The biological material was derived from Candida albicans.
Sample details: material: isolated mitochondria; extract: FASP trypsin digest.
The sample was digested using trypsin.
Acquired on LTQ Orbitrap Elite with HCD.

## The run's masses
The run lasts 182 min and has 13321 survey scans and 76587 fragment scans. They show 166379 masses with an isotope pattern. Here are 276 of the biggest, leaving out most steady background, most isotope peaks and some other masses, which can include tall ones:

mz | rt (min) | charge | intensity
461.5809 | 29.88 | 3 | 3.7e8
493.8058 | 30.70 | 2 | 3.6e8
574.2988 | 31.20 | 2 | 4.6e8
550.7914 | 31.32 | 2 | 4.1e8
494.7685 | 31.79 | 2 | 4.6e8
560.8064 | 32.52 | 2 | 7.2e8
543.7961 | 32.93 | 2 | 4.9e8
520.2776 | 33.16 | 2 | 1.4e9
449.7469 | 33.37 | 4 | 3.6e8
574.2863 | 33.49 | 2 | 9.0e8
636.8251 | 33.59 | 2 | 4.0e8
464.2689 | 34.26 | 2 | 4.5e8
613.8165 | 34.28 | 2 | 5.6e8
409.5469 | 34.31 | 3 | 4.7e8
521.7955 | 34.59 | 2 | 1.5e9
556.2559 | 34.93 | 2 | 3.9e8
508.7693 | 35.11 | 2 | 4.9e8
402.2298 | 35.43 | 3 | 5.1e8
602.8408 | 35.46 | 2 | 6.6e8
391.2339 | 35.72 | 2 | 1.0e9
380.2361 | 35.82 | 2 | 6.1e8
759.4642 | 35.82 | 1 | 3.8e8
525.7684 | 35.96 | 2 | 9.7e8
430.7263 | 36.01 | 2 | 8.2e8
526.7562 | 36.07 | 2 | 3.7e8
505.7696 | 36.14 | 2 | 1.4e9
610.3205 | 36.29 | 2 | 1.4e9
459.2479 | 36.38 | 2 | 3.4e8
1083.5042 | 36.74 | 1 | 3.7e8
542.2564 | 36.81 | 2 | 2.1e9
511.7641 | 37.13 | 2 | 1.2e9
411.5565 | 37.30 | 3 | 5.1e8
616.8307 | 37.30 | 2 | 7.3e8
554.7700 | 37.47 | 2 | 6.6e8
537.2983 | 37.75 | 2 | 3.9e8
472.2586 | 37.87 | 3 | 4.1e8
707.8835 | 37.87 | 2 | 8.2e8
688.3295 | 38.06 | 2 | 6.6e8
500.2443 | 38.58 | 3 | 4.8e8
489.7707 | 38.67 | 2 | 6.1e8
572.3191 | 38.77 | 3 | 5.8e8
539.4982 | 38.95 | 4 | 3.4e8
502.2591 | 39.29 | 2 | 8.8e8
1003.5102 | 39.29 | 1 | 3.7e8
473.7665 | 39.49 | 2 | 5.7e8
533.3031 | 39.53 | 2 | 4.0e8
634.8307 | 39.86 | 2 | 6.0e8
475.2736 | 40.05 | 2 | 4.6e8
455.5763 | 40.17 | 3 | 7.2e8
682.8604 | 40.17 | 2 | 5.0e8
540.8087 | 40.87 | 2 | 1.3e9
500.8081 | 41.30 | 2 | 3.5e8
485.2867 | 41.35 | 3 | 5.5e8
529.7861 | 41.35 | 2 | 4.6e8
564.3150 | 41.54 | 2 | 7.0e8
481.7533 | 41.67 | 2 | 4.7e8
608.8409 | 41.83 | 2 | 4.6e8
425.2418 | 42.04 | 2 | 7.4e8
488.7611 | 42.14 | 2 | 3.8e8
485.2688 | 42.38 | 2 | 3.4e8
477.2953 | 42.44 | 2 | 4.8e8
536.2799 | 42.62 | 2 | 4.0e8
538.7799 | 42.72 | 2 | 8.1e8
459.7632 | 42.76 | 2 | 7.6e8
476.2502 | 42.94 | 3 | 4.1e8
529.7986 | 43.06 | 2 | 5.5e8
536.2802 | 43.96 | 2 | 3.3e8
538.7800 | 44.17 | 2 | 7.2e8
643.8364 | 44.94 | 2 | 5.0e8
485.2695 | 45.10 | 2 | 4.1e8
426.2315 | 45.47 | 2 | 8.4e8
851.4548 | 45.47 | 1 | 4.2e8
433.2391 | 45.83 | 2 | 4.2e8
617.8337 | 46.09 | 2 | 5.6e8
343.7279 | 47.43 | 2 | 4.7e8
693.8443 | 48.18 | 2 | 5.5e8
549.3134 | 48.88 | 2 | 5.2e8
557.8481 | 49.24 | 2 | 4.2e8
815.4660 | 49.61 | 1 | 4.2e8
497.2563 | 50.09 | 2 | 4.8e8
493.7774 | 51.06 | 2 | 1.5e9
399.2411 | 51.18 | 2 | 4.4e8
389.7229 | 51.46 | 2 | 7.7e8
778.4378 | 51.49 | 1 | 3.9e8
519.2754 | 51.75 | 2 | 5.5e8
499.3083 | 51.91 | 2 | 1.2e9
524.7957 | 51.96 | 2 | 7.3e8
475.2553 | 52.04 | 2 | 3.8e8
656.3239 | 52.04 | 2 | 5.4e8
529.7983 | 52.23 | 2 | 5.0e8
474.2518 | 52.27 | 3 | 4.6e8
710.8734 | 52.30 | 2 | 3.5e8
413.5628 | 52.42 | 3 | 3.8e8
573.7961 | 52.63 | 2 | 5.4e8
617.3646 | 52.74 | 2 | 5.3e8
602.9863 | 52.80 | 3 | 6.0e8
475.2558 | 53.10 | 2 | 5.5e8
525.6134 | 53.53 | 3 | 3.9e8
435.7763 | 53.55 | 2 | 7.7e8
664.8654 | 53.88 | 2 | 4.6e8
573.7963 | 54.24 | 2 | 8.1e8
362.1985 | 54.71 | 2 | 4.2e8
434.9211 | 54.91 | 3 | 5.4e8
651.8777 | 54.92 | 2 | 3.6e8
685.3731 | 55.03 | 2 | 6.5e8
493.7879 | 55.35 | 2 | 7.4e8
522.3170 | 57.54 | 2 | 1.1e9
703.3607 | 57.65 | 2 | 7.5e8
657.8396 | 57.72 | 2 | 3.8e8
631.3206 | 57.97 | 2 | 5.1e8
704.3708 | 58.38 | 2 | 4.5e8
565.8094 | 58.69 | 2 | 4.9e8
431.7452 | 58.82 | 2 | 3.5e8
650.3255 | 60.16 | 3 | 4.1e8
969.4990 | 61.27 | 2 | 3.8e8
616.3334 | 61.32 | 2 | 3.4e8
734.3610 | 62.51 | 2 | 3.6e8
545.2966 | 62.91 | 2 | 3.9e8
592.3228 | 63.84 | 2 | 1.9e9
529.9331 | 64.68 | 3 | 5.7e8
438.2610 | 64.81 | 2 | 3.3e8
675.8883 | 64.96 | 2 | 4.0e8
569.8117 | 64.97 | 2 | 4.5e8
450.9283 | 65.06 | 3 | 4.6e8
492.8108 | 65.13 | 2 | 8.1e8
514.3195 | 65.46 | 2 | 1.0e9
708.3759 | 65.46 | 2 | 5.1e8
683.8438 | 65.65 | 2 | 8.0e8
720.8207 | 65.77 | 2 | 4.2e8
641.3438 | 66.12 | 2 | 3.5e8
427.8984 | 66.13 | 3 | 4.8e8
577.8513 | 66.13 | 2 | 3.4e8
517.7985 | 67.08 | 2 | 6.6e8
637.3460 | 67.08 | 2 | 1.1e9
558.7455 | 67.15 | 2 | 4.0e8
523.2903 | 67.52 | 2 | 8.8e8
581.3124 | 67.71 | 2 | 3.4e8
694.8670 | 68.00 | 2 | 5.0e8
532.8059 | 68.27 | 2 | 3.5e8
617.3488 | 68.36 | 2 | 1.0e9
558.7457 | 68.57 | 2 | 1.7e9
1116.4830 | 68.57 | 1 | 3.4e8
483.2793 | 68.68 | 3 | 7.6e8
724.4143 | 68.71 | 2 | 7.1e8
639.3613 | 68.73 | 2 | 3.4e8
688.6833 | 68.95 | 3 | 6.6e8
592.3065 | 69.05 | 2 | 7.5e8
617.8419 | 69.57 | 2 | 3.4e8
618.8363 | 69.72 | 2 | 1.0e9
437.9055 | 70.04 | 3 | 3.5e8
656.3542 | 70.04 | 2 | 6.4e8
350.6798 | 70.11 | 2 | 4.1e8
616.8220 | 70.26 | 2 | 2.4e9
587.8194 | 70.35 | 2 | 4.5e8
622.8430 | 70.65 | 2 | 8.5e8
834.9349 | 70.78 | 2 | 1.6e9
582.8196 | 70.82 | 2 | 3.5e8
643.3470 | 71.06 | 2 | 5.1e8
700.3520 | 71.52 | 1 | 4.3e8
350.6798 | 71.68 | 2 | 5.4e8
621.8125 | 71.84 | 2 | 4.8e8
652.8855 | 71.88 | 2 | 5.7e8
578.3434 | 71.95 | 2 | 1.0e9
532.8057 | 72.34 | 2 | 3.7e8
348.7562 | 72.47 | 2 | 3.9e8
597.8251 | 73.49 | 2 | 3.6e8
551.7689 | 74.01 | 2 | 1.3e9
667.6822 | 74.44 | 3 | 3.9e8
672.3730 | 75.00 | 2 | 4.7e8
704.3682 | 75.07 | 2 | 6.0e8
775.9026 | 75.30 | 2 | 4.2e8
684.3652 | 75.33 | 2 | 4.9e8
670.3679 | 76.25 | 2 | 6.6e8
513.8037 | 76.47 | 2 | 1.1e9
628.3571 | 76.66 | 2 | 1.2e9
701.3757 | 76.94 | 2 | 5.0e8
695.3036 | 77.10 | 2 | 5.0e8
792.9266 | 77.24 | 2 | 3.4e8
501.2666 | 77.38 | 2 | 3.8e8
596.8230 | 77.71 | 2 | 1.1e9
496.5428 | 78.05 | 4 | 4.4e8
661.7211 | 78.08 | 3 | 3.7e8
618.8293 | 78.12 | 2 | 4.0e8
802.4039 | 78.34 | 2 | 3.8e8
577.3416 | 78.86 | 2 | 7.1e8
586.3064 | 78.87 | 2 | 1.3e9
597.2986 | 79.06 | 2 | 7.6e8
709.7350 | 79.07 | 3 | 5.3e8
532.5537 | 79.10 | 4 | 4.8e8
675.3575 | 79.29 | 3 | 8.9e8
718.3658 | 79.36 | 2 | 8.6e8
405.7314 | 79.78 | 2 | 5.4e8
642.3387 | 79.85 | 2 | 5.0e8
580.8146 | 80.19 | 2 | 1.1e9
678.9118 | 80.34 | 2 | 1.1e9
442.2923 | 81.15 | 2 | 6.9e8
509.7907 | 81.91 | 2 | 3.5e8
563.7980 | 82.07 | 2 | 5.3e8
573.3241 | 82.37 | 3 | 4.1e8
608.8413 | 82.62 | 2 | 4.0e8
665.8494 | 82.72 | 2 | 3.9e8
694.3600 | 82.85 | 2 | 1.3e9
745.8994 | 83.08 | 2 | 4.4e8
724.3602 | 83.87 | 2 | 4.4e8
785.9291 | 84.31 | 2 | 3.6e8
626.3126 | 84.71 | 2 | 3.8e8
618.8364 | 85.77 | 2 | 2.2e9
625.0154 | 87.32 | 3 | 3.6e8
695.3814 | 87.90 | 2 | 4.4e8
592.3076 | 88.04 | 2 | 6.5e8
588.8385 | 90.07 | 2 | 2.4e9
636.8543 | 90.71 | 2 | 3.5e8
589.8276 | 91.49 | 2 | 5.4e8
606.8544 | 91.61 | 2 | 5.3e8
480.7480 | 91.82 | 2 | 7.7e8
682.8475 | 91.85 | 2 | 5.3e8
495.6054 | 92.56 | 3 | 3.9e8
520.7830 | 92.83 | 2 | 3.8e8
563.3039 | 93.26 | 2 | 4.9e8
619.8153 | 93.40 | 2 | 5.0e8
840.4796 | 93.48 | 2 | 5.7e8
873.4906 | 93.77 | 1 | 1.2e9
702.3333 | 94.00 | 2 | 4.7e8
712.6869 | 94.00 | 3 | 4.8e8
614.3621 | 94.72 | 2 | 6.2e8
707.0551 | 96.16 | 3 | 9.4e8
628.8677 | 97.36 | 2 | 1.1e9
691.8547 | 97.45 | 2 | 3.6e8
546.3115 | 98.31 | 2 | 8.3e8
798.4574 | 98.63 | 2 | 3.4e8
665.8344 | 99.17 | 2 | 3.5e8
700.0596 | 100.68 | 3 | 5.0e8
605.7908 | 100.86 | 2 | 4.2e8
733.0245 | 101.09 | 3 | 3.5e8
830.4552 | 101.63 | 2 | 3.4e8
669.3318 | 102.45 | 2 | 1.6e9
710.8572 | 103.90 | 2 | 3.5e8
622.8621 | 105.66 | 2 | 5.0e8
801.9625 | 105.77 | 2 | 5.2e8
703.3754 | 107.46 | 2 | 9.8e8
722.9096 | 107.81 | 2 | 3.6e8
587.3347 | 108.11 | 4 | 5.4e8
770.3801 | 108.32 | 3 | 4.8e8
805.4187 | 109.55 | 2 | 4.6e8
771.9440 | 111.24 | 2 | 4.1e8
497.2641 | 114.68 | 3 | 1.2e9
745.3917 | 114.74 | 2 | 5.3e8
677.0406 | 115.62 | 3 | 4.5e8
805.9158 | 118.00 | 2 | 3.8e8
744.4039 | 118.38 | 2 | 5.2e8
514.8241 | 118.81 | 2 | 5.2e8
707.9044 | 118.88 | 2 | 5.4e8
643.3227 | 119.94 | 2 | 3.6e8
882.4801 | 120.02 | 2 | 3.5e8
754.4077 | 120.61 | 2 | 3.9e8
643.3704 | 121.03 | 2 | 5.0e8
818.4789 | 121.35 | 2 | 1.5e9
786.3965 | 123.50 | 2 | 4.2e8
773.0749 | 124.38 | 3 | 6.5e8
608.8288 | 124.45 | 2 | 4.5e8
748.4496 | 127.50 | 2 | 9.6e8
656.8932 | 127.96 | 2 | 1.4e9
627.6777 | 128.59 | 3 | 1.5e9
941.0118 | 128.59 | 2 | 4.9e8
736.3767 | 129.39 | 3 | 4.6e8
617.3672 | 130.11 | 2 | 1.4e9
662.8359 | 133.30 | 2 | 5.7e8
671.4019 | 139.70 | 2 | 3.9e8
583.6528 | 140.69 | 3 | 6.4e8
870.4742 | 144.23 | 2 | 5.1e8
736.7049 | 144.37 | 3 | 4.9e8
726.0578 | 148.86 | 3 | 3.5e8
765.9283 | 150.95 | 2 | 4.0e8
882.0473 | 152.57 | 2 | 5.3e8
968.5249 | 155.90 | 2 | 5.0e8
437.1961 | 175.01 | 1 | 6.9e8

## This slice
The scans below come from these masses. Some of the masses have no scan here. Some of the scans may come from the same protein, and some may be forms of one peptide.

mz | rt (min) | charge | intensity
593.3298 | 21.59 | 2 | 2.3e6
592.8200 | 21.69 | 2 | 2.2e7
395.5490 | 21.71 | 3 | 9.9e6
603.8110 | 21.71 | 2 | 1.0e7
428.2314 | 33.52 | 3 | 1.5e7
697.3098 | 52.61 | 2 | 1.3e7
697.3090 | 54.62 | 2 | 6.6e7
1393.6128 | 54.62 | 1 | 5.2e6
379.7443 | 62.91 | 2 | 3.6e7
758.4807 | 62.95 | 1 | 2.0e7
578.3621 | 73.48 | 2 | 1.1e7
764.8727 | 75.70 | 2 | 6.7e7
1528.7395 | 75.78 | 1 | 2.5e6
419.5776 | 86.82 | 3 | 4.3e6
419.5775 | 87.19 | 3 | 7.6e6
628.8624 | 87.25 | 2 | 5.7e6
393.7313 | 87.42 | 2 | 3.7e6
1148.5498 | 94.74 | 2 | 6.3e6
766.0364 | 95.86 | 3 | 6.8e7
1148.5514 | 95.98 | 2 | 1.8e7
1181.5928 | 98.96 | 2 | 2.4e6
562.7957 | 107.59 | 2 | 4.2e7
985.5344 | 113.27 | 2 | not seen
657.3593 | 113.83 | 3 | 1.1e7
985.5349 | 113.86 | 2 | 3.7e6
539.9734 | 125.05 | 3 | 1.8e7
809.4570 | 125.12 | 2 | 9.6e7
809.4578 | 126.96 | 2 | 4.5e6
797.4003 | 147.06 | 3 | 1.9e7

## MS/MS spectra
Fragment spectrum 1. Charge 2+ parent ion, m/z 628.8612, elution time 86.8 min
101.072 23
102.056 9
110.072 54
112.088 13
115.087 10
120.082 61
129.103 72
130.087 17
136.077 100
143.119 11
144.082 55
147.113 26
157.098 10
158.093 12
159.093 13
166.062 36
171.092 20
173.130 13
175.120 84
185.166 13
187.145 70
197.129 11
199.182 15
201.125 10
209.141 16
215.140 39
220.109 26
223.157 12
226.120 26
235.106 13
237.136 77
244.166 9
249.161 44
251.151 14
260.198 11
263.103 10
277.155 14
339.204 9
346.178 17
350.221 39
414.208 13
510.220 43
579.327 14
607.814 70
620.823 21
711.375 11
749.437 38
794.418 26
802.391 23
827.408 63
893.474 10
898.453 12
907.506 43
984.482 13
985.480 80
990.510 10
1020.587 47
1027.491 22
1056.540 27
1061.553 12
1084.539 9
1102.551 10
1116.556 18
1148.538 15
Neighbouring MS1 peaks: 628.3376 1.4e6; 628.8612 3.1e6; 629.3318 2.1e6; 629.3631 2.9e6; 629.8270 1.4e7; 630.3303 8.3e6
Ions assigned: imm(H) (110.072), imm(R-NH3) (112.088), imm(F) (120.082), y1-NH3+ (158.093), y1+ (175.120), a2+ (209.141), b2+ (237.136), b3+ (350.221), y10++ (579.327), y7+ (794.418), y8+ (907.506), y9+ (1020.587)
First choice: VHLLGTFNLSR
Probability correct: 0.99
Competing matches: nothing close

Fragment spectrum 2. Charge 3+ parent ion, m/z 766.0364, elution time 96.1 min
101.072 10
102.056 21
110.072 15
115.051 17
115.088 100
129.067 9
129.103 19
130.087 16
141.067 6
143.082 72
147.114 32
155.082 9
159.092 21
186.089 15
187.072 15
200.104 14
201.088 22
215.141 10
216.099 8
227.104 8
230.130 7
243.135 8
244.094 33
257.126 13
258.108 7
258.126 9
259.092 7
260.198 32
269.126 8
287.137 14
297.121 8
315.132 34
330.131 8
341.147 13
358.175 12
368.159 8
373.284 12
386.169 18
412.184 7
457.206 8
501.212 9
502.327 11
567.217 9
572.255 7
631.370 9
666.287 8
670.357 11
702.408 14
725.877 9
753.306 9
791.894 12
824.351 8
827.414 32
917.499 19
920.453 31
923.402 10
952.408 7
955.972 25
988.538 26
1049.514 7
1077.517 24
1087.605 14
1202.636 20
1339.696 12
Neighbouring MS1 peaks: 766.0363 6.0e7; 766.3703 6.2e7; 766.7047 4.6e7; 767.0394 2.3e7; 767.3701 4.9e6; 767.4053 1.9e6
Ions assigned: imm(Q) (101.072), imm(E) (102.056), imm(H) (110.072), int. GG (115.051), a2+ (115.088), int. AG (129.067), y1-H2O+ (129.103), y1-NH3+ (130.087), b2+ (143.082), y1+ (147.114), imm(W) (159.092), int. AGG (186.089), int. GE (187.072), b3+ (200.104), int. EA (201.088), int. EI-CO (215.141), int. SQ (216.099), int. AW-CO (230.130), int. EI (243.135), int. DQ (244.094), b4+ (257.126), int. GEA (258.108), int. AW (258.126), int. EE (259.092), y2+ (260.198), int. ASQ-H2O (269.126), int. ASQ (287.137), int. ADQ (315.132), int. AEE (330.131), a5+ (358.175), b5-H2O+ (368.159), y3+ (373.284), b5+ (386.169), b6+ (457.206), int. WADQ (501.212), y4+ (502.327), y5+ (631.370), y12++ (670.357), y6+ (702.408), y14++ (791.894), y15++ (827.414), y8+ (917.499), y16++ (920.453), y17++ (955.972), y9+ (988.538), y20++ (1077.517), y10+ (1087.605), y11+ (1202.636), y12+ (1339.696)
First choice: AAGGEAWADQHDVASQAEEIIK
Probability correct: 0.99
Competing matches: nothing close

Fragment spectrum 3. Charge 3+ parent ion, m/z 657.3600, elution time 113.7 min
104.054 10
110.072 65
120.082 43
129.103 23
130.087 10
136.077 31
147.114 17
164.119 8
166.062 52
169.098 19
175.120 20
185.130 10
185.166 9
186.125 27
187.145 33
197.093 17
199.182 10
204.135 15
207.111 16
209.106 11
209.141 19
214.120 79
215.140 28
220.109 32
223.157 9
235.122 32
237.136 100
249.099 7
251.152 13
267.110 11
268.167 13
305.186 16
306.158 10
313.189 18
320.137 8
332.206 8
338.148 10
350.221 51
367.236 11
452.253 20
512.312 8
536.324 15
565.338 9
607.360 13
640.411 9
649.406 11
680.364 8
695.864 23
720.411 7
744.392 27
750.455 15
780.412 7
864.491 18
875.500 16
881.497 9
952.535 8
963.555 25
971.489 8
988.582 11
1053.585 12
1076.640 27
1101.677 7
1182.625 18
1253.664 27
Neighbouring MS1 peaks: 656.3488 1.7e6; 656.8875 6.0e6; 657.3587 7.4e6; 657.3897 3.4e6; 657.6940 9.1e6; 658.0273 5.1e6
Ions assigned: imm(M) (104.054), imm(H) (110.072), imm(F) (120.082), y1+ (175.120), a2+ (186.125), b2-NH3+ (197.093), b2+ (214.120), int. VAP (268.167), int. APH (306.158), b3+ (313.189), int. HAE-H2O (320.137), int. HAE (338.148), int. VVAP (367.236), y4+ (536.324), y5+ (649.406), y12++ (695.864), y13++ (744.392), y6+ (750.455), y7+ (881.497), y8+ (952.535), y9+ (1053.585), y10+ (1182.625), y11+ (1253.664)
First choice: VNVVAPHAETAMTLTIFR
Probability correct: 0.99
Competing matches: nothing close

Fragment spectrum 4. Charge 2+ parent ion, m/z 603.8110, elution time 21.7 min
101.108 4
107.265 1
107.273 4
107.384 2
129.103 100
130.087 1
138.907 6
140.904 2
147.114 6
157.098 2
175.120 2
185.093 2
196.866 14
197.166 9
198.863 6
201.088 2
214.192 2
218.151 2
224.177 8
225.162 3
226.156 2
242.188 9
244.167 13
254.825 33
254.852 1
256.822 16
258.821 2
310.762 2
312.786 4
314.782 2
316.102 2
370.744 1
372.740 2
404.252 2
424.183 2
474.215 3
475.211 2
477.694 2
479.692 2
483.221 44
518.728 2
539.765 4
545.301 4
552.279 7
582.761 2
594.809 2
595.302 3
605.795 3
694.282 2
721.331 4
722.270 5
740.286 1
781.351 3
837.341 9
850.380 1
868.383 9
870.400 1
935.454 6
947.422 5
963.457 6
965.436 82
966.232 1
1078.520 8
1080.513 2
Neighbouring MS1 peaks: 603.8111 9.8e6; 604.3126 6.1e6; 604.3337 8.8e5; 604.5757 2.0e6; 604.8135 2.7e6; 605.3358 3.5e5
Ions assigned: a1+ (101.108), y1-H2O+ (129.103), y1-NH3+ (130.087), y1+ (147.114), int. PS-CO (157.098), int. PS (185.093), a2+ (214.192), b2-H2O+ (224.177), b2-NH3+ (225.162), y2-H2O+ (226.156), b2+ (242.188), y2+ (244.167), y10-H2O++ (474.215), y10++ (483.221), y11++ (539.765), precursor-H2O++ (594.809), precursor-NH3++ (595.302), y8+ (781.351), y9+ (868.383), y10-H2O+ (947.422), b10+ (963.457), y10+ (965.436), y11+ (1078.520)
First choice: KLPSNDASGAPK, carrying a sodium ion in place of a proton (+21.982 Da) at an undetermined site
Probability correct: 0.90
Competing matches: nothing close

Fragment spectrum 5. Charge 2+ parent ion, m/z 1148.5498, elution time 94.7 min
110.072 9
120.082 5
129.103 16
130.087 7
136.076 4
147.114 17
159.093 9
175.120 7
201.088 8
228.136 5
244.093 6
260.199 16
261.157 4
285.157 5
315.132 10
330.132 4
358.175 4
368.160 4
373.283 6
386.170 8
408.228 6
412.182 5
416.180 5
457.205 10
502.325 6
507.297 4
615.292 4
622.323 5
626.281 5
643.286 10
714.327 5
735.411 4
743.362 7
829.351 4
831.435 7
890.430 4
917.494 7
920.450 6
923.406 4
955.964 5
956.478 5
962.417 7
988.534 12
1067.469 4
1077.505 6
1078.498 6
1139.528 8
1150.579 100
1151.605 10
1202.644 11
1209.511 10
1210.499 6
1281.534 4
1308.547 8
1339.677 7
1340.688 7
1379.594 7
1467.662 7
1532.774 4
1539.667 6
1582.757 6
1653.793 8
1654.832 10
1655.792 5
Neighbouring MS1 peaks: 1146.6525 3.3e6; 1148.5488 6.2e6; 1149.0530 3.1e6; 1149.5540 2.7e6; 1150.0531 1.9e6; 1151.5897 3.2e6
Same neutral mass as scan 2, at another charge. The peaks in common include scan 2's y4+, y8+, y9+, y11+, y12+, y16++, y17++ and y20++.
Ions assigned: imm(H) (110.072), y1-H2O+ (129.103), y1-NH3+ (130.087), y1+ (147.114), imm(W) (159.093), int. EA (201.088), int. DQ (244.093), y2+ (260.199), int. ADQ (315.132), int. AEE (330.132), a5+ (358.175), b5-H2O+ (368.160), y3+ (373.283), b5+ (386.170), int. SQAE (416.180), b6+ (457.205), y4+ (502.325), a7+ (615.292), b7+ (643.286), b8+ (714.327), b9+ (829.351), y8+ (917.494), y16++ (920.450), y17++ (955.964), b19++ (962.417), y9+ (988.534), y20++ (1077.505), precursor-H2O++ (1139.528), y11+ (1202.644), b12+ (1209.511), b13+ (1308.547), y12+ (1339.677), y12+ iso1 (1340.688), b14+ (1379.594), y14+ (1582.757), y15+ (1653.793)
First choice: AAGGEAWADQHDVASQAEEIIK
Probability correct: 0.99
Competing matches: nothing close

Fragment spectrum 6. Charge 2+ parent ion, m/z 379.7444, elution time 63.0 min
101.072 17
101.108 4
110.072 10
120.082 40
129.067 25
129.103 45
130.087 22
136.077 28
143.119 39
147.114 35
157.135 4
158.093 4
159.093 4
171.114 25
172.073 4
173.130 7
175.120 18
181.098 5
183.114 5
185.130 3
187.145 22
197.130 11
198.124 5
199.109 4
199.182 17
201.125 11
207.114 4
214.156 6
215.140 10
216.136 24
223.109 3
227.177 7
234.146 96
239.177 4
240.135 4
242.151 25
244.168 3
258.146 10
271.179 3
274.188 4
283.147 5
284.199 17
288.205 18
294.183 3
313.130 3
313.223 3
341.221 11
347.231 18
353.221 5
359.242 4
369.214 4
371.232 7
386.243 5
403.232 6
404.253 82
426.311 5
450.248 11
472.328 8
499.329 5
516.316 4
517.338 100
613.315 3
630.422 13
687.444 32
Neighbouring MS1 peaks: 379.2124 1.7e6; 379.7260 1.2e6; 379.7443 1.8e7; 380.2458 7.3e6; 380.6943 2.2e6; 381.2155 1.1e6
Ions assigned: a2+ (101.072), imm(K) (101.108), b2+ (129.067), y1-H2O+ (129.103), y1-NH3+ (130.087), int. GI-CO (143.119), y1+ (147.114), int. GI (171.114), int. LS-CO (173.130), int. LS-H2O (183.114), int. IL-CO (199.182), int. LS (201.125), a3+ (214.156), y2-H2O+ (216.136), int. IL (227.177), y2+ (234.146), int. GLS-H2O (240.135), b3+ (242.151), int. GLS (258.146), int. GIL (284.199), int. GILG (341.221), y3+ (347.231), precursor-NH3++ (371.232), y4-H2O+ (386.243), y4+ (404.253), y5-H2O+ (499.329), y5+ (517.338), y6+ (630.422), y7+ (687.444)
First choice: AGILGLSK
Probability correct: 0.99
Competing matches: nothing close

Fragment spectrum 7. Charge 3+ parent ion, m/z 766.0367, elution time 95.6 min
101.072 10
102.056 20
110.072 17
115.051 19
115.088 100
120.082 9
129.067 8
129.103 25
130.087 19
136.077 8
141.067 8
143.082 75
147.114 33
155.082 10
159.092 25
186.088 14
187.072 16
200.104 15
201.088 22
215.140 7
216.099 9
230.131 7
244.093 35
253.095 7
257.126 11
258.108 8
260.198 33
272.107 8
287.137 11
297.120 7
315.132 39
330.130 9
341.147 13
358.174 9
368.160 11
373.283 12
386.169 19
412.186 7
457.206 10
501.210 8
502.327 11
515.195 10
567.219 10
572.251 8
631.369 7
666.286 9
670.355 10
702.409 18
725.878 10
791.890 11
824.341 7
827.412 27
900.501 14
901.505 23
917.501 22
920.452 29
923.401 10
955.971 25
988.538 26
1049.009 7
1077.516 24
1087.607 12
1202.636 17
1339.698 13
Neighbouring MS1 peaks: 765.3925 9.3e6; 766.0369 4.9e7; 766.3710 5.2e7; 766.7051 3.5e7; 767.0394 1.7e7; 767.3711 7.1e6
The same precursor as scan 2. Recurring here: that scan's y11+, y12+, y12++, y14++, y15++, y16++, y17++ and y20++.
Ions assigned: imm(Q) (101.072), imm(E) (102.056), imm(H) (110.072), int. GG (115.051), a2+ (115.088), int. AG (129.067), y1-H2O+ (129.103), y1-NH3+ (130.087), b2+ (143.082), y1+ (147.114), imm(W) (159.092), int. AGG (186.088), int. GE (187.072), b3+ (200.104), int. EA (201.088), int. SQ (216.099), int. DQ (244.093), int. HD (253.095), b4+ (257.126), int. GEA (258.108), y2+ (260.198), int. ASQ (287.137), int. ADQ (315.132), int. AEE (330.130), a5+ (358.174), b5-H2O+ (368.160), y3+ (373.283), b5+ (386.169), b6+ (457.206), int. WADQ (501.210), y4+ (502.327), y5+ (631.369), y12++ (670.355), y6+ (702.409), y14++ (791.890), y15++ (827.412), y8+ (917.501), y16++ (920.452), y17++ (955.971), y9+ (988.538), y19++ (1049.009), y20++ (1077.516), y10+ (1087.607), y11+ (1202.636), y12+ (1339.698)
First choice: AAGGEAWADQHDVASQAEEIIK
Probability correct: 0.99
Competing matches: nothing close

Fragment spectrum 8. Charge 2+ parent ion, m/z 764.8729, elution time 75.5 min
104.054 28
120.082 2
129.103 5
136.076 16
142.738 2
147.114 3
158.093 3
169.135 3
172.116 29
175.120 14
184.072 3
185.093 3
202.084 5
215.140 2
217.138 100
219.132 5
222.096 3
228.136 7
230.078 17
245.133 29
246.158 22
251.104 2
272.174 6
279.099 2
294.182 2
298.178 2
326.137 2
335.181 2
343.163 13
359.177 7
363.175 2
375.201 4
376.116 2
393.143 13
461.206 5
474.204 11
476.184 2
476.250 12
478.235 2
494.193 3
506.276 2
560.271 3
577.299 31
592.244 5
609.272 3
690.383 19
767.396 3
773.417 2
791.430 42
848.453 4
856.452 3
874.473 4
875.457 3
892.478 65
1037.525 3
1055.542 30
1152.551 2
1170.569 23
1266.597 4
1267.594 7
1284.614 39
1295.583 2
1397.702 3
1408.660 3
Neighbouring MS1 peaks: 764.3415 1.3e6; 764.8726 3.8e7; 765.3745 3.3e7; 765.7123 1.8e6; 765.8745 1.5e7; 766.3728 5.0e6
Ions assigned: imm(M) (104.054), imm(Y) (136.076), y1-NH3+ (158.093), y1+ (175.120), int. ND-CO (202.084), int. TL (215.140), a2+ (217.138), int. LN (228.136), int. ND (230.078), b2+ (245.133), y2+ (246.158), int. DY-CO (251.104), int. DY (279.099), int. LND (343.163), b3+ (359.177), y3+ (375.201), int. NDY (393.143), b4+ (474.204), y4+ (476.250), int. NDYT (494.193), y5-NH3+ (560.271), y5+ (577.299), y6+ (690.383), y7-H2O+ (773.417), y7+ (791.430), y8-H2O+ (874.473), y8-NH3+ (875.457), y8+ (892.478), y9-H2O+ (1037.525), y9+ (1055.542), y10-H2O+ (1152.551), y10+ (1170.569), y11-H2O+ (1266.597), y11-NH3+ (1267.594), y11+ (1284.614), y12+ (1397.702)
First choice: MLNDYTTLTTEAR
Probability correct: 0.99
Competing matches: nothing close

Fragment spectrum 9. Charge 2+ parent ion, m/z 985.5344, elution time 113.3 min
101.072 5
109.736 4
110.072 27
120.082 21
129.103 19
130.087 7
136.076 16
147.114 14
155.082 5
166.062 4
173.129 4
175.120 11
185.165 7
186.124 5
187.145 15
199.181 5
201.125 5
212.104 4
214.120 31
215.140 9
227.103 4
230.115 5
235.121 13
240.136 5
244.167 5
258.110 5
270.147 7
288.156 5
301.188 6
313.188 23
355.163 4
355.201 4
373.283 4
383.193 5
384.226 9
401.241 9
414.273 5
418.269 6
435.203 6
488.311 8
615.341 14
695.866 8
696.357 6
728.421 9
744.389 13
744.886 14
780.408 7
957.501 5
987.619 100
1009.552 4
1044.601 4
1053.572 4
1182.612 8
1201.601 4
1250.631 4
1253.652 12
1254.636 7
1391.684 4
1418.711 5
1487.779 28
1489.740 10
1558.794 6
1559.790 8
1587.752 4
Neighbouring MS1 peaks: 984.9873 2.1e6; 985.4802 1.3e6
Same neutral mass as scan 3, in a different charge state and at about the same time. Shared peaks include scan 3's b2+, b3+, y1+, y9+, y10+, y11+, y12++ and y13++.
Ions assigned: imm(H) (110.072), imm(F) (120.082), y1+ (175.120), a2+ (186.124), b2+ (214.120), b3+ (313.188), int. NVVA (384.226), int. PHAE (435.203), y12++ (695.866), y13++ (744.389), y13++ iso1 (744.886), y9+ (1053.572), y10+ (1182.612), y11+ (1253.652), y13+ (1487.779), y14+ (1558.794), y14+ iso1 (1559.790)
First choice: VNVVAPHAETAMTLTIFR
Probability correct: 0.99
Competing matches: nothing close

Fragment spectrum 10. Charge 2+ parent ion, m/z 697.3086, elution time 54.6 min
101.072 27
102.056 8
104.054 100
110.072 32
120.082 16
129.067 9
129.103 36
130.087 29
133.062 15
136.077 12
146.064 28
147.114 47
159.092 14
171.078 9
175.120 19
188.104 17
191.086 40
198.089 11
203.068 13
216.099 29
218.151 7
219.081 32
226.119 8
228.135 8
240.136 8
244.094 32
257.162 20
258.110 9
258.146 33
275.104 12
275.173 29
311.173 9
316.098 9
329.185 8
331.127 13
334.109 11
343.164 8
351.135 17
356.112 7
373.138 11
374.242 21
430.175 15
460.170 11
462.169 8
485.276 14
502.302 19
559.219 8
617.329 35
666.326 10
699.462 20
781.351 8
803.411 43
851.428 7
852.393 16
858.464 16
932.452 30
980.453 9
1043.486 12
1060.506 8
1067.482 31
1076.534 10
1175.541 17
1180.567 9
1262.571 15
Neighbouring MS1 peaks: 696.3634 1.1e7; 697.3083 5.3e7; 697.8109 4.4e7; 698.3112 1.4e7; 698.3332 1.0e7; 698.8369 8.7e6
Ions assigned: imm(Q) (101.072), imm(E) (102.056), imm(M) (104.054), y1-H2O+ (129.103), y1-NH3+ (130.087), y1+ (147.114), imm(W) (159.092), a2+ (191.086), int. SD (203.068), int. DQ-CO (216.099), b2+ (219.081), int. QV (228.135), int. DQ (244.094), y2-H2O+ (257.162), int. QE (258.110), y2-NH3+ (258.146), y2+ (275.173), b3-H2O+ (316.098), int. SDQ (331.127), b3+ (334.109), int. DQV (343.164), int. DQE (373.138), y3+ (374.242), int. WDQ (430.175), int. SDQE (460.170), b4+ (462.169), y4-NH3+ (485.276), y4+ (502.302), int. DQEW (559.219), y5+ (617.329), y6+ (803.411), y7+ (932.452), y8-NH3+ (1043.486), y8+ (1060.506), y9+ (1175.541), y10+ (1262.571)
First choice: MSDQEWDQVQK
Probability correct: 0.99
Competing matches: nothing close

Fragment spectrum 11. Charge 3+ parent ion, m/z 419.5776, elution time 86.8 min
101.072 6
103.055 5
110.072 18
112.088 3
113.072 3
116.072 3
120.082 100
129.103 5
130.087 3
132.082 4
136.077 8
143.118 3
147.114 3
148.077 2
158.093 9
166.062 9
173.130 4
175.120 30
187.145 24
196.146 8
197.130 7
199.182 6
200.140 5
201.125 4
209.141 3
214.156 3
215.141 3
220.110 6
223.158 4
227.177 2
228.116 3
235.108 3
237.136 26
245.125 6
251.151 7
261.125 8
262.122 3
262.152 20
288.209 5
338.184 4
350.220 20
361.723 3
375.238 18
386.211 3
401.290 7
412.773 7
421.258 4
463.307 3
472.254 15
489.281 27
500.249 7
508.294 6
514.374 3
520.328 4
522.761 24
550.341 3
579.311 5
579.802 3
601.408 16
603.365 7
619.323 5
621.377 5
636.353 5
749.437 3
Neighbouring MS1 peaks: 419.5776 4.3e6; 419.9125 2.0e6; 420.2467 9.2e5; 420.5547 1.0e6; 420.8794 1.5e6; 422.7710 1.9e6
Same neutral mass as scan 1, at another charge and at about the same time. Shared peaks include that scan's b2+, b3+ and y1+.
Ions assigned: imm(H) (110.072), imm(R-NH3) (112.088), imm(F) (120.082), y1-NH3+ (158.093), int. LS-CO (173.130), y1+ (175.120), int. LL-CO (199.182), int. LS (201.125), a2+ (209.141), int. HL-CO (223.158), int. LL (227.177), b2+ (237.136), y2-NH3+ (245.125), int. HL (251.151), int. FN (262.122), y2+ (262.152), b3+ (350.220), y3+ (375.238), int. HLLG (421.258), b4+ (463.307), y4-NH3+ (472.254), y4+ (489.281), b5+ (520.328), b6-H2O+ (603.365), y5-NH3+ (619.323), b6+ (621.377), y5+ (636.353)
First choice: VHLLGTFNLSR
Probability correct: 0.99
Competing matches: nothing close

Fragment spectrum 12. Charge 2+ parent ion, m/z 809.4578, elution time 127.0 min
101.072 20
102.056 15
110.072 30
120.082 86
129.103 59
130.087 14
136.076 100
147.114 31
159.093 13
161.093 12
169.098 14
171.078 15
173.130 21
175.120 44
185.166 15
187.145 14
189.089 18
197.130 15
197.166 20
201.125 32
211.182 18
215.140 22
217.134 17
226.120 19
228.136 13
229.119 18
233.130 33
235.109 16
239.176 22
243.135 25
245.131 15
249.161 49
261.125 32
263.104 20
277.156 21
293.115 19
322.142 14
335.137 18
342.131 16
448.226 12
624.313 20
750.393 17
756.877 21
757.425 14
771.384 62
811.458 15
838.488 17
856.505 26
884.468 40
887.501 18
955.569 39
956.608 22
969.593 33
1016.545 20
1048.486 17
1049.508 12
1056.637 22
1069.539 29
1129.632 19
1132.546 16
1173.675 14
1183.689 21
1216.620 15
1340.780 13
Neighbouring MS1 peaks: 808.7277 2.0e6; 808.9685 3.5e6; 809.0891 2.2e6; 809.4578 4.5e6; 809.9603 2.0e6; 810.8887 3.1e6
Ions assigned: imm(Y) (136.076), y1+ (175.120), b3+ (322.142), y8+ (856.505), y9+ (969.593), y11+ (1183.689)
First choice: YGTIDVLVNNAGILR
Probability correct: 0.90
Competing matches: nothing close

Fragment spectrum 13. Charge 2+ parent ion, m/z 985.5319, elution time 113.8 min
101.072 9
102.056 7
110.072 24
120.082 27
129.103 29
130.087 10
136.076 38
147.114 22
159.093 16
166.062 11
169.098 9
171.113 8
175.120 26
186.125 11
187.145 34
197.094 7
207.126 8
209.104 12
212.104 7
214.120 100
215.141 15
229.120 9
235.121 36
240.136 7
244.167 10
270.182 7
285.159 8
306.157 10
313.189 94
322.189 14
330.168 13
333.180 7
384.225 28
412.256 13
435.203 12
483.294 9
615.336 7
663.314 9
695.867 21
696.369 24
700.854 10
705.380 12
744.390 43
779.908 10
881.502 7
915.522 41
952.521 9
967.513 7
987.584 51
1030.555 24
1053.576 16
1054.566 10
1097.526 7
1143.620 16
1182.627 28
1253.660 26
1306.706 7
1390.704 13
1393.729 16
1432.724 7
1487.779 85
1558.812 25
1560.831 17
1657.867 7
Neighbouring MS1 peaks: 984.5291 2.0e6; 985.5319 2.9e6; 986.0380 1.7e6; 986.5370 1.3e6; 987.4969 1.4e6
The same precursor as scan 9. Recurring here: scan 9's y1+, y9+, y10+, y11+, y12++, y13+, y13++ and y14+.
Ions assigned: imm(E) (102.056), imm(H) (110.072), imm(F) (120.082), int. AP (169.098), int. VA (171.113), y1+ (175.120), a2+ (186.125), int. TL-CO (187.145), b2-NH3+ (197.094), int. PH-CO (207.126), int. HA (209.104), b2+ (214.120), int. TL (215.141), int. PH (235.121), int. VVA (270.182), int. APH (306.157), b3+ (313.189), y2+ (322.189), int. NVVA (384.225), b4+ (412.256), int. PHAE (435.203), b5+ (483.294), y12++ (695.867), y12++ iso1 (696.369), y13++ (744.390), y14++ (779.908), y7+ (881.502), y8+ (952.521), y9+ (1053.576), y10+ (1182.627), y11+ (1253.660), y12+ (1390.704), y13+ (1487.779), y14+ (1558.812), y15+ (1657.867)
First choice: VNVVAPHAETAMTLTIFR
Probability correct: 0.99
Competing matches: nothing close

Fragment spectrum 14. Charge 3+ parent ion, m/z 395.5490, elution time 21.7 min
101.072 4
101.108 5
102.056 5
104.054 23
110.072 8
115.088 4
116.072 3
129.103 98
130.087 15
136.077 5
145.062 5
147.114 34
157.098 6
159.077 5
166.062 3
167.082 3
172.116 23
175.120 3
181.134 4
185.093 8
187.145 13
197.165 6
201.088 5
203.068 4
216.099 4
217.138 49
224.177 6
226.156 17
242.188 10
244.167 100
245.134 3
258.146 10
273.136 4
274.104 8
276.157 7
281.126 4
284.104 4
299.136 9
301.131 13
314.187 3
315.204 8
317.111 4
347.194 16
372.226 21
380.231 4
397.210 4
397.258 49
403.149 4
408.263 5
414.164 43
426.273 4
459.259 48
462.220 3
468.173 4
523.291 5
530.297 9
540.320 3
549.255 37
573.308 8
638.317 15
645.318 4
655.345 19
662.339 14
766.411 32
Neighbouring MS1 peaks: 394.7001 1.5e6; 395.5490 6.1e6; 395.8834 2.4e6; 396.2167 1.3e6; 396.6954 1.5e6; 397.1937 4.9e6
Against scan 4, this peptide measures about 21.98 Da lighter. Shared peaks include that scan's b2+, y1+ and y2+.
Ions assigned: a1+ (101.108), y1-H2O+ (129.103), y1-NH3+ (130.087), y1+ (147.114), int. ASG (216.099), b2-H2O+ (224.177), y2-H2O+ (226.156), b2+ (242.188), y2+ (244.167), int. DAS (274.104), int. PSN-H2O (281.126), int. PSN (299.136), y3+ (315.204), int. SND (317.111), y4+ (372.226), b4-H2O+ (408.263), int. PSND (414.164), b4+ (426.273), y5+ (459.259), b5-NH3+ (523.291), y6+ (530.297), b5+ (540.320), b6-NH3+ (638.317), y7+ (645.318), b6+ (655.345)
First choice: KLPSNDASGAPK
Probability correct: 0.99
Competing matches: nothing close

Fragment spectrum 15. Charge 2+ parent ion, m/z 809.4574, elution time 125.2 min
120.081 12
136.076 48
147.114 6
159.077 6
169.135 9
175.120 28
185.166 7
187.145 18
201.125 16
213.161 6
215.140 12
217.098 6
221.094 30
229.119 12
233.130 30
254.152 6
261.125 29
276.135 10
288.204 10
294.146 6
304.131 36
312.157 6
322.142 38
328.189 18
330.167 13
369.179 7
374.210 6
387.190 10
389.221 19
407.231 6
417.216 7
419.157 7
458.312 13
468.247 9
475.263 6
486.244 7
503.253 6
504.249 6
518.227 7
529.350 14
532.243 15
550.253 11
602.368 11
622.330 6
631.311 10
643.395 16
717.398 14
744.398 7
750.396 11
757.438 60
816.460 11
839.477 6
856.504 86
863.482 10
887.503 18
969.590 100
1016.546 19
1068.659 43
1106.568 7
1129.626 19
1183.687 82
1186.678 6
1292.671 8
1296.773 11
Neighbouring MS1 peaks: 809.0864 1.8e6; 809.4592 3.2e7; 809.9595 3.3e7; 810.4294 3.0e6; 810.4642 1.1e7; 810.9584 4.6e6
Same precursor as scan 12, but 2 min earlier. The peaks in common include that scan's b3+, y1+, y8+, y9+ and y11+.
Ions assigned: imm(Y) (136.076), int. GT (159.077), y1+ (175.120), int. VL-CO (185.166), int. TI-CO (187.145), int. ID-CO (201.125), int. VL (213.161), int. TI (215.140), b2+ (221.094), int. ID (229.119), y2+ (288.204), a3+ (294.146), b3-H2O+ (304.131), int. TID-H2O (312.157), b3+ (322.142), int. IDV (328.189), int. TID (330.167), int. GTID (387.190), b4-H2O+ (417.216), y4+ (458.312), y5+ (529.350), b5-H2O+ (532.243), b5+ (550.253), b6-H2O+ (631.311), y6+ (643.395), b7-H2O+ (744.398), y7+ (757.438), y8-NH3+ (839.477), y8+ (856.504), y9+ (969.590), y10+ (1068.659), y11+ (1183.687), y12+ (1296.773)
First choice: YGTIDVLVNNAGILR
Probability correct: 0.99
Competing matches: nothing close

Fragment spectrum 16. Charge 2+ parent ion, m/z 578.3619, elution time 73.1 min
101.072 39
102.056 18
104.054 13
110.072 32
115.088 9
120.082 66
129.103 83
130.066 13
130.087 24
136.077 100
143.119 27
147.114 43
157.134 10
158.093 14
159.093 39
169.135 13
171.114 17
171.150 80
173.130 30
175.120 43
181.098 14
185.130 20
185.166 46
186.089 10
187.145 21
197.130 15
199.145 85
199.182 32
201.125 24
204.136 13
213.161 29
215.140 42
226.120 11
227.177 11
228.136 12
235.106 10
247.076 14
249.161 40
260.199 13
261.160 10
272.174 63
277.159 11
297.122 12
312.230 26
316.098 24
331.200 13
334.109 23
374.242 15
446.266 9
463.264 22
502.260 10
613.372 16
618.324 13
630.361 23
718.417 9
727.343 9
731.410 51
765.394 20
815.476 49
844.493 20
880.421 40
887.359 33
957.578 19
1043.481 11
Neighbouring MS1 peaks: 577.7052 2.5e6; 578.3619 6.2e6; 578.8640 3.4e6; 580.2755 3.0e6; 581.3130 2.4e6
Ions assigned: y1-H2O+ (129.103), y1-NH3+ (130.087), y1+ (147.114), a2+ (171.150), int. GAG (186.089), b2+ (199.145), y2+ (204.136), int. GLG (228.136), b3+ (312.230), y4+ (374.242), y8+ (630.361), y9+ (731.410), y10+ (844.493), y11+ (957.578)
First choice: VVLITGAGAGLGK
Probability correct: 0.99
Competing matches: nothing close
Probable co-eluting peptide: LYDFSQVER [z=2] - y1+ (175.120), b2+ (277.159), y5+ (618.324), y6+ (765.394), y7+ (880.421), y8+ (1043.481)

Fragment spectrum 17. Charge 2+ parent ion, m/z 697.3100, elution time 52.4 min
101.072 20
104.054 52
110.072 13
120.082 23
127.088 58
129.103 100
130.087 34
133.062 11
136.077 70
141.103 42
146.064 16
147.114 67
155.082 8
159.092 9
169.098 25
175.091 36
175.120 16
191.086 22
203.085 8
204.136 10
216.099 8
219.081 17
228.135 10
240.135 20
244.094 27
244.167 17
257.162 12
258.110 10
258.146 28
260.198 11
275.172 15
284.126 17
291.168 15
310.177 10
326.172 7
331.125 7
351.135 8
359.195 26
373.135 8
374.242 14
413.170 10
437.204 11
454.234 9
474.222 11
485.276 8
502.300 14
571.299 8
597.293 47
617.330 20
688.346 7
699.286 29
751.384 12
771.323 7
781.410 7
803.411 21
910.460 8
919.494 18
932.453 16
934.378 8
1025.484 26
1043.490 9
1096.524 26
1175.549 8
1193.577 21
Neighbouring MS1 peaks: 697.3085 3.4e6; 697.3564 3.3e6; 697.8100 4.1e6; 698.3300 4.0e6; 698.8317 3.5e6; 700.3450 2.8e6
Same precursor as scan 10, but 2 min earlier. The peaks in common include scan 10's y1+, y2+, y3+, y4+, y5+, y6+, y7+ and y9+.
Ions assigned: imm(Q) (101.072), imm(M) (104.054), y1-H2O+ (129.103), y1-NH3+ (130.087), y1+ (147.114), imm(W) (159.092), a2+ (191.086), b2+ (219.081), y2-H2O+ (257.162), y2-NH3+ (258.146), y2+ (275.172), int. SDQ (331.125), int. DQE (373.135), y3+ (374.242), y4-NH3+ (485.276), y4+ (502.300), y5+ (617.330), y6+ (803.411), y7+ (932.453), y8-NH3+ (1043.490), y9+ (1175.549)
First choice: MSDQEWDQVQK
Probability correct: 0.99
Competing matches: nothing close
Probable co-eluting peptide: KETDPDGVFLSGK [z=2] - y2+ (204.136), y3+ (291.168), b3+ (359.195), b4+ (474.222), y9+ (919.494)

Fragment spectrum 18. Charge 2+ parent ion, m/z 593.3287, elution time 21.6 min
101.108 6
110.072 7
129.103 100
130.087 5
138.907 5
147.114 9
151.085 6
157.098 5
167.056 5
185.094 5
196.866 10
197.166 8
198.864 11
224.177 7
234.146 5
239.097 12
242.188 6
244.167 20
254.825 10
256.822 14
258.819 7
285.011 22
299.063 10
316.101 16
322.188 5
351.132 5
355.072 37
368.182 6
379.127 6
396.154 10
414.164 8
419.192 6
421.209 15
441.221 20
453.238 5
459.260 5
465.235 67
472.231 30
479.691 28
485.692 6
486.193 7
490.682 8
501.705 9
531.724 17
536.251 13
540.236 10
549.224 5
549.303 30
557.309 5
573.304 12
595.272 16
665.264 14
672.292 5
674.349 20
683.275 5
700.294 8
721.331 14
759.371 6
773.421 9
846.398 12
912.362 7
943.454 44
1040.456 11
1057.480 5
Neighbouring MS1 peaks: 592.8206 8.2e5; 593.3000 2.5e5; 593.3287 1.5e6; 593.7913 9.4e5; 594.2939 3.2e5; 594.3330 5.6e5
Ions assigned: a1+ (101.108), y1-H2O+ (129.103), y1-NH3+ (130.087), y1+ (147.114), b2-H2O+ (224.177), b2+ (242.188), y2+ (244.167), y5+ (459.260), y10++ (472.231), y8+ (759.371), y9+ (846.398), y10+ (943.454)
First choice: KLPSNDASGAPK via the M+1 peak
Probability correct: 0.90
Competing matches: nothing close

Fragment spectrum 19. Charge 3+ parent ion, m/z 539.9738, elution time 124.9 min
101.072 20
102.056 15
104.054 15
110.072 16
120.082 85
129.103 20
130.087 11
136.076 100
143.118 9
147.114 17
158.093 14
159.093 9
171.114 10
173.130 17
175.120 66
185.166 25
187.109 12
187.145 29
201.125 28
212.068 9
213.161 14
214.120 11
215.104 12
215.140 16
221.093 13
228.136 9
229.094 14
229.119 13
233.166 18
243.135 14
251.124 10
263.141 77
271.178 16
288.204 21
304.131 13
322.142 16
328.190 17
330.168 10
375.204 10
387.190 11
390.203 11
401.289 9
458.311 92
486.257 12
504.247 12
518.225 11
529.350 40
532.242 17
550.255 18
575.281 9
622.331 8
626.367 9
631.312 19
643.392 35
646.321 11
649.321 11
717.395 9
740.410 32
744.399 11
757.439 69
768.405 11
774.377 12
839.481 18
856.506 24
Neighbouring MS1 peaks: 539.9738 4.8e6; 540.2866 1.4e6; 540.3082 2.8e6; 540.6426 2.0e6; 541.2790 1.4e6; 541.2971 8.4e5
Same neutral mass as scan 15, in a different charge state and at about the same time. The peaks in common include that scan's b5+, y1+, y2+, y4+, y5+, y6+, y7+ and y8+.
Ions assigned: imm(Y) (136.076), int. GI-CO (143.118), y1-NH3+ (158.093), int. GI (171.114), y1+ (175.120), int. VL-CO (185.166), int. DV-CO (187.109), int. TI-CO (187.145), int. ID-CO (201.125), int. VL (213.161), int. VN (214.120), int. DV (215.104), int. TI (215.140), b2+ (221.093), int. NN (229.094), int. ID (229.119), y2-NH3+ (271.178), y2+ (288.204), b3-H2O+ (304.131), b3+ (322.142), int. IDV (328.190), int. TID (330.168), int. GTID (387.190), y3+ (401.289), y4+ (458.311), y5+ (529.350), b5-H2O+ (532.242), b5+ (550.255), y6-NH3+ (626.367), b6-H2O+ (631.312), y6+ (643.392), b6+ (649.321), y7-NH3+ (740.410), b7-H2O+ (744.399), y7+ (757.439), y8-NH3+ (839.481), y8+ (856.506)
First choice: YGTIDVLVNNAGILR
Probability correct: 0.99
Competing matches: nothing close

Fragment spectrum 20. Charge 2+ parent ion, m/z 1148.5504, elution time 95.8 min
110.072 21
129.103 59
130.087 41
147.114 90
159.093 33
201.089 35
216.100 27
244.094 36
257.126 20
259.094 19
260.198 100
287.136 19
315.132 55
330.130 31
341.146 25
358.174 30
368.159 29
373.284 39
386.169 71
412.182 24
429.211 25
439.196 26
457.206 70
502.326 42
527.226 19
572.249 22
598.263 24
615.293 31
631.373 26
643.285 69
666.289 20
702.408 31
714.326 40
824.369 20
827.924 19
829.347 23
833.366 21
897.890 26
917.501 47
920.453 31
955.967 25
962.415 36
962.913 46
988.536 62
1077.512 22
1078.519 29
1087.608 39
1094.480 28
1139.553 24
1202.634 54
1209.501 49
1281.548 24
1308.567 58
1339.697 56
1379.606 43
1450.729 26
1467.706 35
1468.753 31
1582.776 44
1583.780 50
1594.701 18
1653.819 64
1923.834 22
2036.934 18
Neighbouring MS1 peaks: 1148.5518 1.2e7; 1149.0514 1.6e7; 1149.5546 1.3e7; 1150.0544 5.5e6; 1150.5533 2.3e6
Same neutral mass as scan 2, in a different charge state and at about the same time. The peaks in common include that scan's y8+, y9+, y10+, y11+, y12+, y16++, y17++ and y20++.
Ions assigned: imm(H) (110.072), y1-H2O+ (129.103), y1-NH3+ (130.087), y1+ (147.114), imm(W) (159.093), int. EA (201.089), int. SQ (216.100), int. DQ (244.094), b4+ (257.126), int. EE (259.094), y2+ (260.198), int. ASQ (287.136), int. ADQ (315.132), int. AEE (330.130), a5+ (358.174), b5-H2O+ (368.159), y3+ (373.284), b5+ (386.169), a6+ (429.211), b6-H2O+ (439.196), b6+ (457.206), y4+ (502.326), a7+ (615.293), y5+ (631.373), b7+ (643.285), y6+ (702.408), b8+ (714.326), b17-H2O++ (824.369), b9+ (829.347), b17++ (833.366), b18++ (897.890), y8+ (917.501), y16++ (920.453), y17++ (955.967), b19++ (962.415), b19++ iso1 (962.913), y9+ (988.536), y20++ (1077.512), y10+ (1087.608), b11+ (1094.480), precursor-H2O++ (1139.553), y11+ (1202.634), b12+ (1209.501), b13+ (1308.567), y12+ (1339.697), b14+ (1379.606), y13-NH3+ (1450.729), y14+ (1582.776), y14+ iso1 (1583.780), b16+ (1594.701), y15+ (1653.819), b19+ (1923.834)
First choice: AAGGEAWADQHDVASQAEEIIK
Probability correct: 0.99
Competing matches: nothing close

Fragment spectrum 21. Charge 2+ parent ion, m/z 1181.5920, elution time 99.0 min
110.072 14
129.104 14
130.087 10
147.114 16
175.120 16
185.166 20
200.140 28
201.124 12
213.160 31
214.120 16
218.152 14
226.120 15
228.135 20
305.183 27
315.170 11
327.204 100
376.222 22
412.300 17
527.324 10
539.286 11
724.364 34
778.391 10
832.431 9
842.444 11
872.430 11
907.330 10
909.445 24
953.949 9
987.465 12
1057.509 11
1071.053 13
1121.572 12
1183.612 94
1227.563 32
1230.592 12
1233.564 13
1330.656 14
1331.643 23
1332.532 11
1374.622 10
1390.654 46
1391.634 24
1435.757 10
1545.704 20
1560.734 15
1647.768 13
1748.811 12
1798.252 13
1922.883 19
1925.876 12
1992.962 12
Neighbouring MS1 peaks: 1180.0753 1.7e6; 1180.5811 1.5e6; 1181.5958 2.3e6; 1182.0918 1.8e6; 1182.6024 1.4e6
Ions assigned: y1-H2O+ (129.104), y1-NH3+ (130.087), y1+ (147.114), a2+ (185.166), y2-H2O+ (200.140), y2-NH3+ (201.124), b2+ (213.160), int. VN (214.120), y2+ (218.152), int. NI (228.135), y3+ (305.183), int. NIS (315.170), b3+ (327.204), y4+ (376.222), b5+ (527.324), y5+ (539.286), y7+ (724.364), y9+ (909.445), y12+ (1227.563), y13+ (1390.654), y15+ (1560.734), y16+ (1647.768), y17+ (1748.811), y19+ (1922.883)
First choice: IVNISSTSGIYGNFGQANYASAK
Probability correct: 0.99
Competing matches: nothing close

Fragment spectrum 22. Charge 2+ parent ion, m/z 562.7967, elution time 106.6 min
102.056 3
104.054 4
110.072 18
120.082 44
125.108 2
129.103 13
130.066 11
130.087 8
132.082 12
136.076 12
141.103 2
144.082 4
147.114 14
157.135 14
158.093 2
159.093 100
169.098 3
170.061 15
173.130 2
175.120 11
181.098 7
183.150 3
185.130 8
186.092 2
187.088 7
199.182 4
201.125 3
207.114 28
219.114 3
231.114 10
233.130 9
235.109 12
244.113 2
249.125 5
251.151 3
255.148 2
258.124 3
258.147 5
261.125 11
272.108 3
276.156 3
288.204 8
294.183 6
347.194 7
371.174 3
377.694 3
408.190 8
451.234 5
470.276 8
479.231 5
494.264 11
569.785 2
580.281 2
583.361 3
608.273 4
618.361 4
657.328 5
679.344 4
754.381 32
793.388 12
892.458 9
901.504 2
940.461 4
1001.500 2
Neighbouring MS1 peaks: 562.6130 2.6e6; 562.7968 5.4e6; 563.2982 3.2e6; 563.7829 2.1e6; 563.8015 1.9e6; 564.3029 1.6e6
Ions assigned: imm(E) (102.056), imm(F) (120.082), y1-H2O+ (129.103), y1-NH3+ (130.087), imm(Y) (136.076), y1+ (147.114), a2+ (157.135), imm(W) (159.093), b2+ (185.130), int. FA (219.114), int. PY-CO (233.130), int. AW (258.124), y2-H2O+ (258.147), int. PY (261.125), y2+ (276.156), y3+ (347.194), y6++ (377.694), int. PYFA (479.231), y4+ (494.264), int. PYFAE (608.273), y5+ (657.328), y6+ (754.381), y7+ (940.461)
First choice: LAWPYFAEK
Probability correct: 0.99
Competing matches: nothing close

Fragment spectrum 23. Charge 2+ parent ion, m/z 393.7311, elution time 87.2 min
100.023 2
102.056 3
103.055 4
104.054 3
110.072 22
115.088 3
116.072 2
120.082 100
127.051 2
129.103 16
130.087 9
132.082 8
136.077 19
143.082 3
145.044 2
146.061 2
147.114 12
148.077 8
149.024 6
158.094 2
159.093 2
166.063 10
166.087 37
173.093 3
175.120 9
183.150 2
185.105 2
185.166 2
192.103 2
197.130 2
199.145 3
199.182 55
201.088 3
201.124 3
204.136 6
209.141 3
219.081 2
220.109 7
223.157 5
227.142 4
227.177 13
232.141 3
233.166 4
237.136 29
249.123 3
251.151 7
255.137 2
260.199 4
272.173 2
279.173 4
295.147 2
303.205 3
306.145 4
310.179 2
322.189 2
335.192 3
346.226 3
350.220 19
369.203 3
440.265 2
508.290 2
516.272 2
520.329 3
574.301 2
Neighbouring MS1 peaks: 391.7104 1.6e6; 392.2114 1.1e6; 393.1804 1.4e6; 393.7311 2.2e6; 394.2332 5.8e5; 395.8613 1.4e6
Relative to scan 11, this peptide measures about 470.26 Da lighter. The peaks in common include that scan's b2+, b3+ and b5+. Moved by the same mass: scan 11's y5+ to 166.087 (y1+ here).
Ions assigned: imm(H) (110.072), imm(F) (120.082), y1-H2O+ (148.077), y1+ (166.087), int. LL-CO (199.182), a2+ (209.141), int. HL-CO (223.157), int. LL (227.177), b2+ (237.136), y2-H2O+ (249.123), int. HL (251.151), y3-H2O+ (306.145), y6-H2O++ (335.192), b3+ (350.220), b5+ (520.329)
First choice: VHLLGTF
Probability correct: 0.80
Competing matches: nothing close

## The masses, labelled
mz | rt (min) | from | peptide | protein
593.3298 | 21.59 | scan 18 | KLPSNDASGAPK via the M+1 peak | FOX2
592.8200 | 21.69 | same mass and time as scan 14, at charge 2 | KLPSNDASGAPK | FOX2
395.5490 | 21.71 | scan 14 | KLPSNDASGAPK | FOX2
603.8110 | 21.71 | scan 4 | KLPSNDASGAPK plus a sodium ion in place of a proton (+21.982 Da), site not determined | FOX2
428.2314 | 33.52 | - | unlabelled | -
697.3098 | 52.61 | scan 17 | MSDQEWDQVQK | FOX2
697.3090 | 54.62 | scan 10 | MSDQEWDQVQK | FOX2
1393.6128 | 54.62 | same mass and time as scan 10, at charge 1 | MSDQEWDQVQK | FOX2
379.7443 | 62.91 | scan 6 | AGILGLSK | FOX2
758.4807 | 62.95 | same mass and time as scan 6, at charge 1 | AGILGLSK | FOX2
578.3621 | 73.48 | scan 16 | VVLITGAGAGLGK | FOX2
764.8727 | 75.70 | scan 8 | MLNDYTTLTTEAR | FOX2
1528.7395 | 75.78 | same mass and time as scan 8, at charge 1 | MLNDYTTLTTEAR | FOX2
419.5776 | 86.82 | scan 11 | VHLLGTFNLSR | FOX2
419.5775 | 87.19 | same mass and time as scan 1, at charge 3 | VHLLGTFNLSR | FOX2
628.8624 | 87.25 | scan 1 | VHLLGTFNLSR | FOX2
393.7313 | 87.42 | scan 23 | VHLLGTF (uncertain) | FOX2, if the peptide is right
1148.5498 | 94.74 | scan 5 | AAGGEAWADQHDVASQAEEIIK | FOX2
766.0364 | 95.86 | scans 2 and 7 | AAGGEAWADQHDVASQAEEIIK | FOX2
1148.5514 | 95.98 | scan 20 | AAGGEAWADQHDVASQAEEIIK | FOX2
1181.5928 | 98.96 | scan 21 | IVNISSTSGIYGNFGQANYASAK | FOX2
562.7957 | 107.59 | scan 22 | LAWPYFAEK | FOX2
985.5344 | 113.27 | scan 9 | VNVVAPHAETAMTLTIFR | FOX2
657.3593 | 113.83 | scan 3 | VNVVAPHAETAMTLTIFR | FOX2
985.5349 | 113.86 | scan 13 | VNVVAPHAETAMTLTIFR | FOX2
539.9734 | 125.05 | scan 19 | YGTIDVLVNNAGILR | FOX2
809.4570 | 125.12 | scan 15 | YGTIDVLVNNAGILR | FOX2
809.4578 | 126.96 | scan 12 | YGTIDVLVNNAGILR | FOX2
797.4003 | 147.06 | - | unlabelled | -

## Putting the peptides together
- Scans 1, 2, 3, 4, 5, 6, 7, 8, 9, 10, 11, 12, 13, 14, 15, 16, 17, 18, 19, 20, 21 and 22: 11 peptides of Peroxisomal hydratase-dehydrogenase-epimerase (FOX2, A0A1D8PJ13). These scans cover residues 293-317, 324-336, 366-387, 393-407, 414-444, 449-479 and 492-509 of its 906 residues. Scan 23 may belong here too.